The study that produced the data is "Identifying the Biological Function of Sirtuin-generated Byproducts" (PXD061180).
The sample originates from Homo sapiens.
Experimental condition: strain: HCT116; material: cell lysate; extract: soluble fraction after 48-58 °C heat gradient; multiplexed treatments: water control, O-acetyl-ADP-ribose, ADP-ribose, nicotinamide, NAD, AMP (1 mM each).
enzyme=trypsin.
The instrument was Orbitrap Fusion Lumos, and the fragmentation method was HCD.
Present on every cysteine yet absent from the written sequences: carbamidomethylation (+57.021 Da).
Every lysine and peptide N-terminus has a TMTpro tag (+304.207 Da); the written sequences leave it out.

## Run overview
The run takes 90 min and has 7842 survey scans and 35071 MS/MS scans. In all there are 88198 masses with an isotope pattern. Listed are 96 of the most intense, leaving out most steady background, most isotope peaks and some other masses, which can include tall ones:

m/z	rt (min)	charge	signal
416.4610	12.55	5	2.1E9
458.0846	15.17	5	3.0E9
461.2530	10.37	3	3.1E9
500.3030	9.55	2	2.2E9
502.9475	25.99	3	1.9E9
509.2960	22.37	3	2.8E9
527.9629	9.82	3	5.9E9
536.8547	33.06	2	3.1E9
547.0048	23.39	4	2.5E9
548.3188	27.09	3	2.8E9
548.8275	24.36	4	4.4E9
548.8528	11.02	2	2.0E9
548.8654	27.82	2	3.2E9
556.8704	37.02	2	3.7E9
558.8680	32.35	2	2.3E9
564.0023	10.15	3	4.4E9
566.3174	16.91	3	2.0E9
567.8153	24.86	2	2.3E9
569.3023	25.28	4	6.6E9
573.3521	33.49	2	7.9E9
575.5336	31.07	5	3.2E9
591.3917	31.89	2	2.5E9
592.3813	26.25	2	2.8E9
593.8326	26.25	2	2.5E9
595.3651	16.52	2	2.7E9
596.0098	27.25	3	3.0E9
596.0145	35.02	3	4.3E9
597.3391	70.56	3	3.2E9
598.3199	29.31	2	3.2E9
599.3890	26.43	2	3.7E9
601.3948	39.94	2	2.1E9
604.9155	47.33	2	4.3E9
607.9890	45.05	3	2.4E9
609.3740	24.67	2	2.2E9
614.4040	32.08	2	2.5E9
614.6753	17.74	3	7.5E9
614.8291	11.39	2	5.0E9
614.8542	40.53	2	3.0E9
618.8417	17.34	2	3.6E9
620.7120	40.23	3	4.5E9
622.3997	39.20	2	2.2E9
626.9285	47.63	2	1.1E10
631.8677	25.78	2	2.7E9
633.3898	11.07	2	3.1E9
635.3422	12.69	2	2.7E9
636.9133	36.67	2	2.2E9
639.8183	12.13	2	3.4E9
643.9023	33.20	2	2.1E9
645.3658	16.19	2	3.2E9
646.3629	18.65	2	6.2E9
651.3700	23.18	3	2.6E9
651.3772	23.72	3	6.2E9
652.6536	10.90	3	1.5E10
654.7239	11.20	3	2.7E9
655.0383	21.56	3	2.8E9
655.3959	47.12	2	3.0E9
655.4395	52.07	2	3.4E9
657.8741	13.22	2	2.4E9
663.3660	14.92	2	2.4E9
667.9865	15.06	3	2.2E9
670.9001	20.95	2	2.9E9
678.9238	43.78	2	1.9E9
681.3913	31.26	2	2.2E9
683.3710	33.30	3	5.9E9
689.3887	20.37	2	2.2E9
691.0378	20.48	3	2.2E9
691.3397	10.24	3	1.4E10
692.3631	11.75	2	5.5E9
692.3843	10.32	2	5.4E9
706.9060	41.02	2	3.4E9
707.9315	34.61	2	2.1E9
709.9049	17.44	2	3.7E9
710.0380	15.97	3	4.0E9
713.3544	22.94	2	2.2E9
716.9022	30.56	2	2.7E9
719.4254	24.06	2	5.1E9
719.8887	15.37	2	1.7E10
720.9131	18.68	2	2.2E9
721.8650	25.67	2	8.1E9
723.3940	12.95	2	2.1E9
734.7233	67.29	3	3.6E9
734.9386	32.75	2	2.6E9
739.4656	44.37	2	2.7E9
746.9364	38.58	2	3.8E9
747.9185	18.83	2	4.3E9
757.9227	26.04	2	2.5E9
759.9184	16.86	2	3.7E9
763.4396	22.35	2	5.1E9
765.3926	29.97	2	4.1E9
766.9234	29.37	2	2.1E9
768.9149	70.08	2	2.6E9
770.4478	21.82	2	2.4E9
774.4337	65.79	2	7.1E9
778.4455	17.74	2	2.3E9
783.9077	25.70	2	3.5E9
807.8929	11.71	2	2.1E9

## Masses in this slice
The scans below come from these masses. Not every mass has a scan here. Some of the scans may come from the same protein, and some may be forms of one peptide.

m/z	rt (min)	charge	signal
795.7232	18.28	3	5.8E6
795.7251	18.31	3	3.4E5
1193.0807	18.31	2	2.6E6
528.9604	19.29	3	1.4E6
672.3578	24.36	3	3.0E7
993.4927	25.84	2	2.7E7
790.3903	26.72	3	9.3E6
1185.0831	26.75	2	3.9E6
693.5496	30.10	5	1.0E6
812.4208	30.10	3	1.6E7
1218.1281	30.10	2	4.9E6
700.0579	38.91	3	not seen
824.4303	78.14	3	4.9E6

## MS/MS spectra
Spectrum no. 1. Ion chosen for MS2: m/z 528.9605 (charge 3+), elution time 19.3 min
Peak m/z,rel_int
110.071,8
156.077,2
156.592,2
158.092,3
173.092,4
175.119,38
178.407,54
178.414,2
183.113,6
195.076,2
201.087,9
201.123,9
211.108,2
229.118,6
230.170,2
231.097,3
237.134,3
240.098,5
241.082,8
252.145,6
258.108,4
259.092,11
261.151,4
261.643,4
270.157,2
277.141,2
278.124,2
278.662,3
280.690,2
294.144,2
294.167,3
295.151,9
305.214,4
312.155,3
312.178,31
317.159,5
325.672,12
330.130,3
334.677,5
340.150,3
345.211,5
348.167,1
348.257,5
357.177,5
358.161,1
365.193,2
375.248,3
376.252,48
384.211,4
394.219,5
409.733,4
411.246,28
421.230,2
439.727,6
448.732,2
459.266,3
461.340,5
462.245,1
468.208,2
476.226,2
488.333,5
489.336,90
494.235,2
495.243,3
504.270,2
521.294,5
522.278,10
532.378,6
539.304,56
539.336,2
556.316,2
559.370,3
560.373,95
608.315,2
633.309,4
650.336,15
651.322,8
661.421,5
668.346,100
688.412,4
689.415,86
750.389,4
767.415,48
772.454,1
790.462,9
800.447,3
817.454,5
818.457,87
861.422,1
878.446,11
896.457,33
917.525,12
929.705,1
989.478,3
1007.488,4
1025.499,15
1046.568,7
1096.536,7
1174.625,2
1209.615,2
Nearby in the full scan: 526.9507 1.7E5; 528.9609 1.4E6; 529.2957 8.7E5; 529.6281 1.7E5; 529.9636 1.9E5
Matches:
- ALAEEVEQVHR [firm, 99%]
From: Apolipoprotein L2 (APOL2, Q9BQE5)
Peak labels:
- immonium H, 110.071
- y2++, 156.592
- y1-NH3, 158.092
- internal-AE-CO, 173.092
- y1, 175.119
- internal-AE, 201.087
- internal-EV-CO, 201.123
- internal-EV-H2O, 211.108
- internal-EV, 229.118
- internal-EE-CO, 231.097
- internal-VH, 237.134
- internal-EQ-H2O, 240.098
- internal-EE-H2O, 241.082
- internal-EQ, 258.108
- internal-EE, 259.092
- y4-NH3++, 261.643
- y4++, 270.157
- y2-H2O, 294.167
- y2-NH3, 295.151
- whole tag, 305.214
- y2, 312.178
- y5-H2O++, 325.672
- internal-AEE, 330.130
- y5++, 334.677
- internal-EEV-H2O, 340.150
- a1, 348.257
- internal-VEQ, 357.177
- internal-EEV, 358.161
- internal-QVH, 365.193
- b1, 376.252
- y6++, 384.211
- y3-NH3, 394.219
- y3, 411.246
- y7-H2O++, 439.727
- y7++, 448.732
- a2, 461.340
- b2, 489.336
- internal-EQVH, 494.235
- y4-H2O, 521.294
- y4-NH3, 522.278
- a3, 532.378
- y4, 539.304
- b3, 560.373
- y5-H2O, 650.336
- y5-NH3, 651.322
- a4, 661.421
- y5, 668.346
- b4, 689.415
- y6-NH3, 750.389
- y6, 767.415
- a5, 790.462
- b5-H2O, 800.447
- b5, 818.457
- y7-H2O, 878.446
- y7, 896.457
- b6, 917.525
- y8-H2O, 1007.488
- y8, 1025.499
- b7, 1046.568
- y9, 1096.536
- b8, 1174.625
- y10, 1209.615

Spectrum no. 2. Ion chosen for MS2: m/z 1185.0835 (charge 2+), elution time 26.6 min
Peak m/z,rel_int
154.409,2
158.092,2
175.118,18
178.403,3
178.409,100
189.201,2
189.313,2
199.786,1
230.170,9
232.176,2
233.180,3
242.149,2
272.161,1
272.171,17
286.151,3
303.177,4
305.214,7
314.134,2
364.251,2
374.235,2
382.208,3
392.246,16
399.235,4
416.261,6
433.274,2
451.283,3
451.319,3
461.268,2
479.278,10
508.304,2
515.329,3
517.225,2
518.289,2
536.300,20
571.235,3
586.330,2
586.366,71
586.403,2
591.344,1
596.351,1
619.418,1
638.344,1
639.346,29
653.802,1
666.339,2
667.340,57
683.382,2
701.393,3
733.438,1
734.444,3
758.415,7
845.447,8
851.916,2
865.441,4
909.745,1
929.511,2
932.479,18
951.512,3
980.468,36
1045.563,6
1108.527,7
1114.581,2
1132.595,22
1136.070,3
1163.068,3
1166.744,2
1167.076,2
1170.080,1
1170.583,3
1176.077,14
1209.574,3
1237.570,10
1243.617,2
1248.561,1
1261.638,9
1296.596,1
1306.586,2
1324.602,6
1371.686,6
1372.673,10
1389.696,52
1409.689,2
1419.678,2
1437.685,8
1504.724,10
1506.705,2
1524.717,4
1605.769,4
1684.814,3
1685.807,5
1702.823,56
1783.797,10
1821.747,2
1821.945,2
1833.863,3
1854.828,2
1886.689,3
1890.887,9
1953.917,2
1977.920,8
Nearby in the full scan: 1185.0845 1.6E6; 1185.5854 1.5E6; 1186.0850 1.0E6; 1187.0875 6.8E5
Matches:
- SSGMPTDQESLSSGDAVLQR [firm, 99%]
From: A-kinase anchor protein 13 (AKAP13, Q12802)
Peak labels:
- y1-NH3, 158.092
- y1, 175.118
- internal-LQ, 242.149
- y2-NH3, 286.151
- y2, 303.177
- whole tag, 305.214
- internal-PTD, 314.134
- a1, 364.251
- b1, 392.246
- y3-NH3, 399.235
- y3, 416.261
- a2, 451.283
- b2-H2O, 461.268
- b2, 479.278
- a3, 508.304
- y4, 515.329
- b3-H2O, 518.289
- b3, 536.300
- internal-PTDQE, 571.235
- y5, 586.366
- a4, 639.346
- b4, 667.340
- y6-H2O, 683.382
- y6, 701.393
- y7, 758.415
- y8, 845.447
- y16++, 851.916
- b6, 865.441
- y9, 932.479
- b7, 980.468
- y10, 1045.563
- b8, 1108.527
- y11-H2O, 1114.581
- y11, 1132.595
- prec-H2O++, 1176.077
- a9, 1209.574
- b9, 1237.570
- y12-H2O, 1243.617
- y12, 1261.638
- b10-H2O, 1306.586
- b10, 1324.602
- y13-H2O, 1371.686
- y13-NH3, 1372.673
- y13, 1389.696
- a11, 1409.689
- b11-H2O, 1419.678
- b11, 1437.685
- y14, 1504.724
- b12-H2O, 1506.705
- b12, 1524.717
- y15, 1605.769
- y16-H2O, 1684.814
- y16-NH3, 1685.807
- y16, 1702.823
- b15, 1783.797
- y17, 1833.863
- b16, 1854.828
- y18, 1890.887
- b17, 1953.917
- y19, 1977.920

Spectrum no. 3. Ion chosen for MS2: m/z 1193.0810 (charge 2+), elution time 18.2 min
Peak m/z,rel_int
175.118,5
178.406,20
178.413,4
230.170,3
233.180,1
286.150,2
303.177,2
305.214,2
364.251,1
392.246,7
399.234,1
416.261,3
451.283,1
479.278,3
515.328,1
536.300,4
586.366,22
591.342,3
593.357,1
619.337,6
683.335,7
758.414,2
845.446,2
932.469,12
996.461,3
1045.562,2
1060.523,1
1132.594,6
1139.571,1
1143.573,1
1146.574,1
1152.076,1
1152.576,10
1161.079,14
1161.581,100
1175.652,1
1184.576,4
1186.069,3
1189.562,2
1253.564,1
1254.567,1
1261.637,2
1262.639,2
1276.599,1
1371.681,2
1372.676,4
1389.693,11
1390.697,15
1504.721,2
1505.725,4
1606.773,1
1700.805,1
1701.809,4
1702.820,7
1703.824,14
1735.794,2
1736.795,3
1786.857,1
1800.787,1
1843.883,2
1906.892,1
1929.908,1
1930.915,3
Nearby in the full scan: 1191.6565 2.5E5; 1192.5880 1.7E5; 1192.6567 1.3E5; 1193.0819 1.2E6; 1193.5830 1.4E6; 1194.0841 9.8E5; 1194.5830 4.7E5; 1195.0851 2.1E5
Compared with scan 2, the neutral mass is about 15.99 Da heavier. Recurring here: scan 2's y8, y9, y10, y11, y12, y13, y14 and y16. Moved by the same mass: that scan's b4 to 683.335, b7 to 996.461, b9 to 1253.564, y18 to 1906.892.
Matches:
- SSGM[Oxidation]PTDQESLSSGDAVLQR [firm, 99%]
From: A-kinase anchor protein 13 (AKAP13, Q12802)
Peak labels:
- y1, 175.118
- y2-NH3, 286.150
- y2, 303.177
- whole tag, 305.214
- a1, 364.251
- b1, 392.246
- y3-NH3, 399.234
- y3, 416.261
- a2, 451.283
- b2, 479.278
- y4, 515.328
- b3, 536.300
- y5, 586.366
- b4-CH4SO, 619.337
- b4, 683.335
- y7, 758.414
- y8, 845.446
- y9, 932.469
- b7, 996.461
- y10, 1045.562
- b8-CH4SO, 1060.523
- y11, 1132.594
- prec-CH4SO++, 1161.079
- b9-CH4SO, 1189.562
- b9, 1253.564
- b9 M+1, 1254.567
- y12, 1261.637
- y12 M+1, 1262.639
- b10-CH4SO, 1276.599
- y13-H2O, 1371.681
- y13-NH3, 1372.676
- y13, 1389.693
- y13 M+1, 1390.697
- y14, 1504.721
- y16, 1702.820
- y16 M+1, 1703.824
- b15-CH4SO, 1735.794
- b15-CH4SO M+1, 1736.795
- y18, 1906.892
- y19-CH4SO, 1929.908

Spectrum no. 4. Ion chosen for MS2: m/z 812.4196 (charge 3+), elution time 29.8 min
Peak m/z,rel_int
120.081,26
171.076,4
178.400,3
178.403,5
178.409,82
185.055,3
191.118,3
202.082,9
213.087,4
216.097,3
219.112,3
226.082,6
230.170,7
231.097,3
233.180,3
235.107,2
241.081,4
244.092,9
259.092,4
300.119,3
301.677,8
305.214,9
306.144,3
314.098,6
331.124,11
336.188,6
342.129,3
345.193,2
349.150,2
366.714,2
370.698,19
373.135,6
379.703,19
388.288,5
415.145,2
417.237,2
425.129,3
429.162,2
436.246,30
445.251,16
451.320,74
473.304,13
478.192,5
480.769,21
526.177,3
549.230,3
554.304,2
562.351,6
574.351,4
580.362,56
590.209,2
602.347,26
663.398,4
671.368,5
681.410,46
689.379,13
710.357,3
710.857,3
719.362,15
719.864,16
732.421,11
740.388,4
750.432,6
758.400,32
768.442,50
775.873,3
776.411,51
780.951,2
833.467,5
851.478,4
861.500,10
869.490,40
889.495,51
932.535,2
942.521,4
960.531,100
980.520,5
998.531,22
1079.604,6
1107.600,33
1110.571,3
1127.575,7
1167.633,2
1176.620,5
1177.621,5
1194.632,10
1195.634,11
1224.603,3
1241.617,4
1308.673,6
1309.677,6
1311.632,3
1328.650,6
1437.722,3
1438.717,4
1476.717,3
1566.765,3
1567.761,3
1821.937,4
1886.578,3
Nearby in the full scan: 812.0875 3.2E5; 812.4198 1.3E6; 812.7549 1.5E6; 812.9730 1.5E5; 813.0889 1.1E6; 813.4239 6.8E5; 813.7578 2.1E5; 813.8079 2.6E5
Matches:
- PAESSLAFSNEETSTEK [firm, 99%]
From: A-kinase anchor protein 13 (AKAP13, Q12802)
Peak labels:
- immonium F, 120.081
- internal-AF-CO, 191.118
- internal-SN, 202.082
- internal-ET-H2O, 213.087
- internal-NE-CO, 216.097
- internal-AF, 219.112
- internal-NE-H2O, 226.082
- internal-ET, 231.097
- internal-FS, 235.107
- internal-EE-H2O, 241.081
- internal-NE, 244.092
- internal-EE, 259.092
- whole tag, 305.214
- internal-AFS, 306.144
- internal-SNE, 331.124
- internal-FSN, 349.150
- internal-NEE, 373.135
- y1, 451.320
- b2, 473.304
- internal-FSNE, 478.192
- y2-H2O, 562.351
- a3, 574.351
- y2, 580.362
- b3, 602.347
- y3-H2O, 663.398
- b4-H2O, 671.368
- y3, 681.410
- b4, 689.379
- y4-H2O, 750.432
- b5-H2O, 758.400
- y4, 768.442
- b5, 776.411
- y5-H2O, 851.478
- a6, 861.500
- y5, 869.490
- b6, 889.495
- a7, 932.535
- b7-H2O, 942.521
- b7, 960.531
- y6-H2O, 980.520
- y6, 998.531
- a8, 1079.604
- b8, 1107.600
- y7, 1127.575
- b9-H2O, 1176.620
- b9-H2O M+1, 1177.621
- b9, 1194.632
- b9 M+1, 1195.634
- y8, 1241.617
- b10, 1308.673
- b10 M+1, 1309.677
- y9-NH3, 1311.632
- y9, 1328.650
- b11, 1437.722
- b11 M+1, 1438.717
- b12, 1566.765
- b12 M+1, 1567.761

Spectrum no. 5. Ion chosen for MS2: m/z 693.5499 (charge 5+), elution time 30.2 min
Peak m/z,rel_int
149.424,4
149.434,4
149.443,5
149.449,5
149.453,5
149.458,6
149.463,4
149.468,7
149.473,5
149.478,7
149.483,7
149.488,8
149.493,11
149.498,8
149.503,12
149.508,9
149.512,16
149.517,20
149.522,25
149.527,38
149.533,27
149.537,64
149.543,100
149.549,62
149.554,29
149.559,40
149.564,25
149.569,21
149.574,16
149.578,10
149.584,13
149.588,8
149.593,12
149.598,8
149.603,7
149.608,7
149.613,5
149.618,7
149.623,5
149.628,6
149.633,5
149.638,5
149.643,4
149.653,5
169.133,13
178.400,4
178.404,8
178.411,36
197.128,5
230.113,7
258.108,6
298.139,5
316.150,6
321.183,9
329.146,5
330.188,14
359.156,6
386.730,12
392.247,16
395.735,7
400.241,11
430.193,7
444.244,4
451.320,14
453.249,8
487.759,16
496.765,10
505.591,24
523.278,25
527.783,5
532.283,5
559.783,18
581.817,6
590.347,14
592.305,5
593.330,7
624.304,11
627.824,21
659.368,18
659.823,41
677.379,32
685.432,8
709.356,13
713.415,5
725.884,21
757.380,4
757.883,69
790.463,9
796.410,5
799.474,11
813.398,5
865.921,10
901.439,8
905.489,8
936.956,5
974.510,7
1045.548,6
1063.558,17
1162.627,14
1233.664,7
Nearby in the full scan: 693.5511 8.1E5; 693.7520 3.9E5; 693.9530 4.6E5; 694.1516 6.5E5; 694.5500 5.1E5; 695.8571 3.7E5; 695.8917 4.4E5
Matches:
- SPTSLDSAVATQEAASEPVAEGM[Oxidation]DGGPHK [firm, 99%]
From: Lateral signaling target protein 2 homolog (ZFYVE28, Q9HCC9)
Peak labels:
- internal-AAS, 230.113
- internal-AEG, 258.108
- internal-SLD-H2O, 298.139
- internal-SLD, 316.150
- internal-QEA, 329.146
- internal-TQE, 359.156
- b1, 392.247
- y5++, 400.241
- internal-ATQE, 430.193
- y1, 451.320
- y12+++, 505.591
- y8-CH4SO++, 527.783
- y8++, 559.783
- b3, 590.347
- y9-CH4SO++, 592.305
- y9++, 624.304
- y10-CH4SO++, 627.824
- b4-H2O, 659.368
- y10++, 659.823
- b4, 677.379
- y3, 685.432
- y11++, 709.356
- y12-CH4SO++, 725.884
- y12++, 757.883
- b5, 790.463
- y5, 799.474
- y13-H2O++, 813.398
- y14++, 865.921
- y15++, 901.439
- b6, 905.489
- y16++, 936.956
- b7-H2O, 974.510
- b8-H2O, 1045.548
- b8, 1063.558
- b9, 1162.627
- b10, 1233.664

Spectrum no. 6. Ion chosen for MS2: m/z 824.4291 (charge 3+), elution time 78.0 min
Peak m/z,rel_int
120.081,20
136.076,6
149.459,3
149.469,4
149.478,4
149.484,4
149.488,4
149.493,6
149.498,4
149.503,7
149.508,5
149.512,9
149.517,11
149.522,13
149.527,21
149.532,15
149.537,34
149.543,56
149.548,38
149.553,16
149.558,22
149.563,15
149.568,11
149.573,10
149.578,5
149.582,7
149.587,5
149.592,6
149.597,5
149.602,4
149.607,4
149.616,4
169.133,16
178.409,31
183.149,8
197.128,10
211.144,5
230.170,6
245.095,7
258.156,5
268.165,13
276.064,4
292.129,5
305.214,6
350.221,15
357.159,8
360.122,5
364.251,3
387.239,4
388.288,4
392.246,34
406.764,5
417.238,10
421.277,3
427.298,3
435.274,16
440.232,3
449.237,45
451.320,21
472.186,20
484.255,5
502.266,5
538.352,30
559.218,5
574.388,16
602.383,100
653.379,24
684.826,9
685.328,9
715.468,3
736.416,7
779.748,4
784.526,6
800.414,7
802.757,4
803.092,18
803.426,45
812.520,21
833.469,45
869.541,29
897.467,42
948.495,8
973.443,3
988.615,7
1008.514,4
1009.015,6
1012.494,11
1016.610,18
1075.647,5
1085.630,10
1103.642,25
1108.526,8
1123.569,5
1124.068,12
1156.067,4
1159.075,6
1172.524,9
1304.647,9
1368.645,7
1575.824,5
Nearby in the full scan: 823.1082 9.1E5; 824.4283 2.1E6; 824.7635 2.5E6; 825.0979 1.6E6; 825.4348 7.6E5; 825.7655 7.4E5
Matches:
- SPLPLGFSPVCDPM[Oxidation]DSK [firm, 99%]
From: Multivesicular body subunit 12A (MVB12A, Q96EY5)
Peak labels:
- immonium F, 120.081
- internal-PLG, 268.165
- internal-GFS, 292.129
- whole tag, 305.214
- internal-PVC, 357.159
- internal-DPM[Oxidation], 360.122
- a1, 364.251
- b1, 392.246
- y5-CH4SO++, 417.238
- y5-H2O++, 440.232
- y5++, 449.237
- y1, 451.320
- internal-PVCD, 472.186
- internal-PLGFS, 502.266
- y2, 538.352
- a3, 574.388
- b3, 602.383
- y3, 653.379
- y9++, 684.826
- y9++ M+1, 685.328
- y4-CH4SO, 736.416
- a5, 784.526
- y4, 800.414
- b5, 812.520
- y5-CH4SO, 833.469
- b6, 869.541
- y5, 897.467
- y6-CH4SO, 948.495
- a7, 988.615
- y6, 1012.494
- b7, 1016.610
- a8, 1075.647
- b8-H2O, 1085.630
- b8, 1103.642
- y7-CH4SO, 1108.526
- y7, 1172.524
- y9-CH4SO, 1304.647
- y9, 1368.645

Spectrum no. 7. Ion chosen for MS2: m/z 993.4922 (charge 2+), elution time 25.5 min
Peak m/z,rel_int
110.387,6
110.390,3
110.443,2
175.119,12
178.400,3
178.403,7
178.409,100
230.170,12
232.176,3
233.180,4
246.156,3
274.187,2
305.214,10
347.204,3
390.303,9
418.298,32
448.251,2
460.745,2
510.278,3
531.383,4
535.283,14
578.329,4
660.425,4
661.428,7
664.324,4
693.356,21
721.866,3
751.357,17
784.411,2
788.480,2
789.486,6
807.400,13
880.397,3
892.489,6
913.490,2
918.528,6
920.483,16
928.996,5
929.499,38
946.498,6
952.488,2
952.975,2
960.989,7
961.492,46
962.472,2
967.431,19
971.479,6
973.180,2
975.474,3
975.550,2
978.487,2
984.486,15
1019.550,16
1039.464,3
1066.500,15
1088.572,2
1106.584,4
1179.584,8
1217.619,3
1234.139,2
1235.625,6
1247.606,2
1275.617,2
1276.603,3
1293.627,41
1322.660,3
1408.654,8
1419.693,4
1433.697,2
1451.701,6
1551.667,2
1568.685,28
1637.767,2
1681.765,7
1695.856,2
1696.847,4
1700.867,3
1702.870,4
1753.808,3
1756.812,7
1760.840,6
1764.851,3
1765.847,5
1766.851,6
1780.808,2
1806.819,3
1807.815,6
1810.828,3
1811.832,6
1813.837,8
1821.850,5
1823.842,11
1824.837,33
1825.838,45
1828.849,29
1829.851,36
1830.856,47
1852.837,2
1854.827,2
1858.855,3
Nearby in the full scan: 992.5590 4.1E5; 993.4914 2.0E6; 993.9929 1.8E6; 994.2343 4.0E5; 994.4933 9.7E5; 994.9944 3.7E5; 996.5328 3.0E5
Matches:
- LCDNIVSESESTTAR [firm, 99%]
From: A-kinase anchor protein 13 (AKAP13, Q12802)
Peak labels:
- y1, 175.119
- y2, 246.156
- whole tag, 305.214
- y3, 347.204
- a1, 390.303
- b1, 418.298
- y4, 448.251
- y5, 535.283
- b2, 578.329
- y6, 664.324
- b3, 693.356
- y7, 751.357
- b4, 807.400
- y8, 880.397
- a5, 892.489
- b5, 920.483
- y9, 967.431
- prec-H2O++, 984.486
- b6, 1019.550
- y10, 1066.500
- b7-H2O, 1088.572
- b7, 1106.584
- y11, 1179.584
- b8-H2O, 1217.619
- b8, 1235.625
- y12-H2O, 1275.617
- y12-NH3, 1276.603
- y12, 1293.627
- b9, 1322.660
- y13, 1408.654
- b10-H2O, 1433.697
- b10, 1451.701
- y14-NH3, 1551.667
- y14, 1568.685

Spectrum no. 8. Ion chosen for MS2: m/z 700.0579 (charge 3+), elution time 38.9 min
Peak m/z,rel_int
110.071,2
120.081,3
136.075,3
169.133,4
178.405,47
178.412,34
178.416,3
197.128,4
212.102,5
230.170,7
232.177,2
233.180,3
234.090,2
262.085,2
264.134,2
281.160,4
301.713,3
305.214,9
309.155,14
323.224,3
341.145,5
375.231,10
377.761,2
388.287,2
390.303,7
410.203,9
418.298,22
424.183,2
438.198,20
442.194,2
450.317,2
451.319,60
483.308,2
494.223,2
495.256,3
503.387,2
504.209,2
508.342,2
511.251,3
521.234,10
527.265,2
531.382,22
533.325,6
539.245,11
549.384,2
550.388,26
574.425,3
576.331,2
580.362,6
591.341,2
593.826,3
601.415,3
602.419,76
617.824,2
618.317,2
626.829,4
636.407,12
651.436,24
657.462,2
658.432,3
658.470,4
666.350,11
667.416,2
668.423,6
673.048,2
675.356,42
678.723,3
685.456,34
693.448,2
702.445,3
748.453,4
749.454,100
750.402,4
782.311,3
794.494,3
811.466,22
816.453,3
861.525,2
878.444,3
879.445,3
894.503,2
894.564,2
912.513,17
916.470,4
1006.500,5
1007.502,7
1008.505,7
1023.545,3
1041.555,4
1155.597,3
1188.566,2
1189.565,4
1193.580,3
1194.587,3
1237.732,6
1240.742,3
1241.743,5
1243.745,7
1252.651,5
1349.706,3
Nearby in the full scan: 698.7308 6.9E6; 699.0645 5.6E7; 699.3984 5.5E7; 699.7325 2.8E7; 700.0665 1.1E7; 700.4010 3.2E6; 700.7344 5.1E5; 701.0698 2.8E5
Matches:
- LLAM[Oxidation]PPNETCTVK [firm, 99%]
From: HBS1-like protein (HBS1L, Q9Y450)
Peak labels:
- internal-PN, 212.102
- internal-TC-CO, 234.090
- internal-TC, 262.085
- whole tag, 305.214
- internal-PPN, 309.155
- internal-PNE, 341.145
- a1, 390.303
- b1, 418.298
- internal-PPNE, 438.198
- internal-PNET, 442.194
- y1, 451.319
- a2, 503.387
- b2, 531.382
- internal-PPNET, 539.245
- y2, 550.388
- a3, 574.425
- b3, 602.419
- y8-H2O++, 617.824
- y8-NH3++, 618.317
- y8++, 626.829
- y3, 651.436
- y9-H2O++, 666.350
- y9++, 675.356
- prec-CH4SO+++, 678.723
- b4-CH4SO, 685.456
- b4, 749.454
- y4, 811.466
- y5-H2O, 894.503
- y5, 912.513
- y6-H2O, 1023.545
- y6, 1041.555
- y7, 1155.597
- y8, 1252.651
- y9, 1349.706
Probable second peptide in the scan: EVSEEQPVVTLEK (3+, m/z 699.06): b2 533.325, y2 580.362, y3 693.448, y4 794.494, b5 878.444, b6 1006.500

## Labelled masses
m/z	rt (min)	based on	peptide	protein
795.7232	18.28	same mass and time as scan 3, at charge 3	SSGM[Oxidation]PTDQESLSSGDAVLQR	AKAP13
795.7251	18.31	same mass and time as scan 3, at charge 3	SSGM[Oxidation]PTDQESLSSGDAVLQR	AKAP13
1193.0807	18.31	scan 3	SSGM[Oxidation]PTDQESLSSGDAVLQR	AKAP13
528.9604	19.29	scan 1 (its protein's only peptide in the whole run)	ALAEEVEQVHR	APOL2 (rests on one peptide)
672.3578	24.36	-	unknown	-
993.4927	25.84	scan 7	LCDNIVSESESTTAR	AKAP13
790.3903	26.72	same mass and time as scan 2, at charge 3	SSGMPTDQESLSSGDAVLQR	AKAP13
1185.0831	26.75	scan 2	SSGMPTDQESLSSGDAVLQR	AKAP13
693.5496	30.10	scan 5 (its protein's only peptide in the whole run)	SPTSLDSAVATQEAASEPVAEGM[Oxidation]DGGPHK	ZFYVE28 (rests on one peptide)
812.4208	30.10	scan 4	PAESSLAFSNEETSTEK	AKAP13
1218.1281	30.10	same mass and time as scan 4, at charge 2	PAESSLAFSNEETSTEK	AKAP13
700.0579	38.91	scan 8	LLAM[Oxidation]PPNETCTVK	HBS1L
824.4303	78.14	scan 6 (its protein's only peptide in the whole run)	SPLPLGFSPVCDPM[Oxidation]DSK	MVB12A (rests on one peptide)

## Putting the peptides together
- Scans 2, 3, 4 and 7: 3 peptides of A-kinase anchor protein 13 (AKAP13, Q12802). These scans cover residues 429-448, 548-564 and 682-696 of its 2813 residues.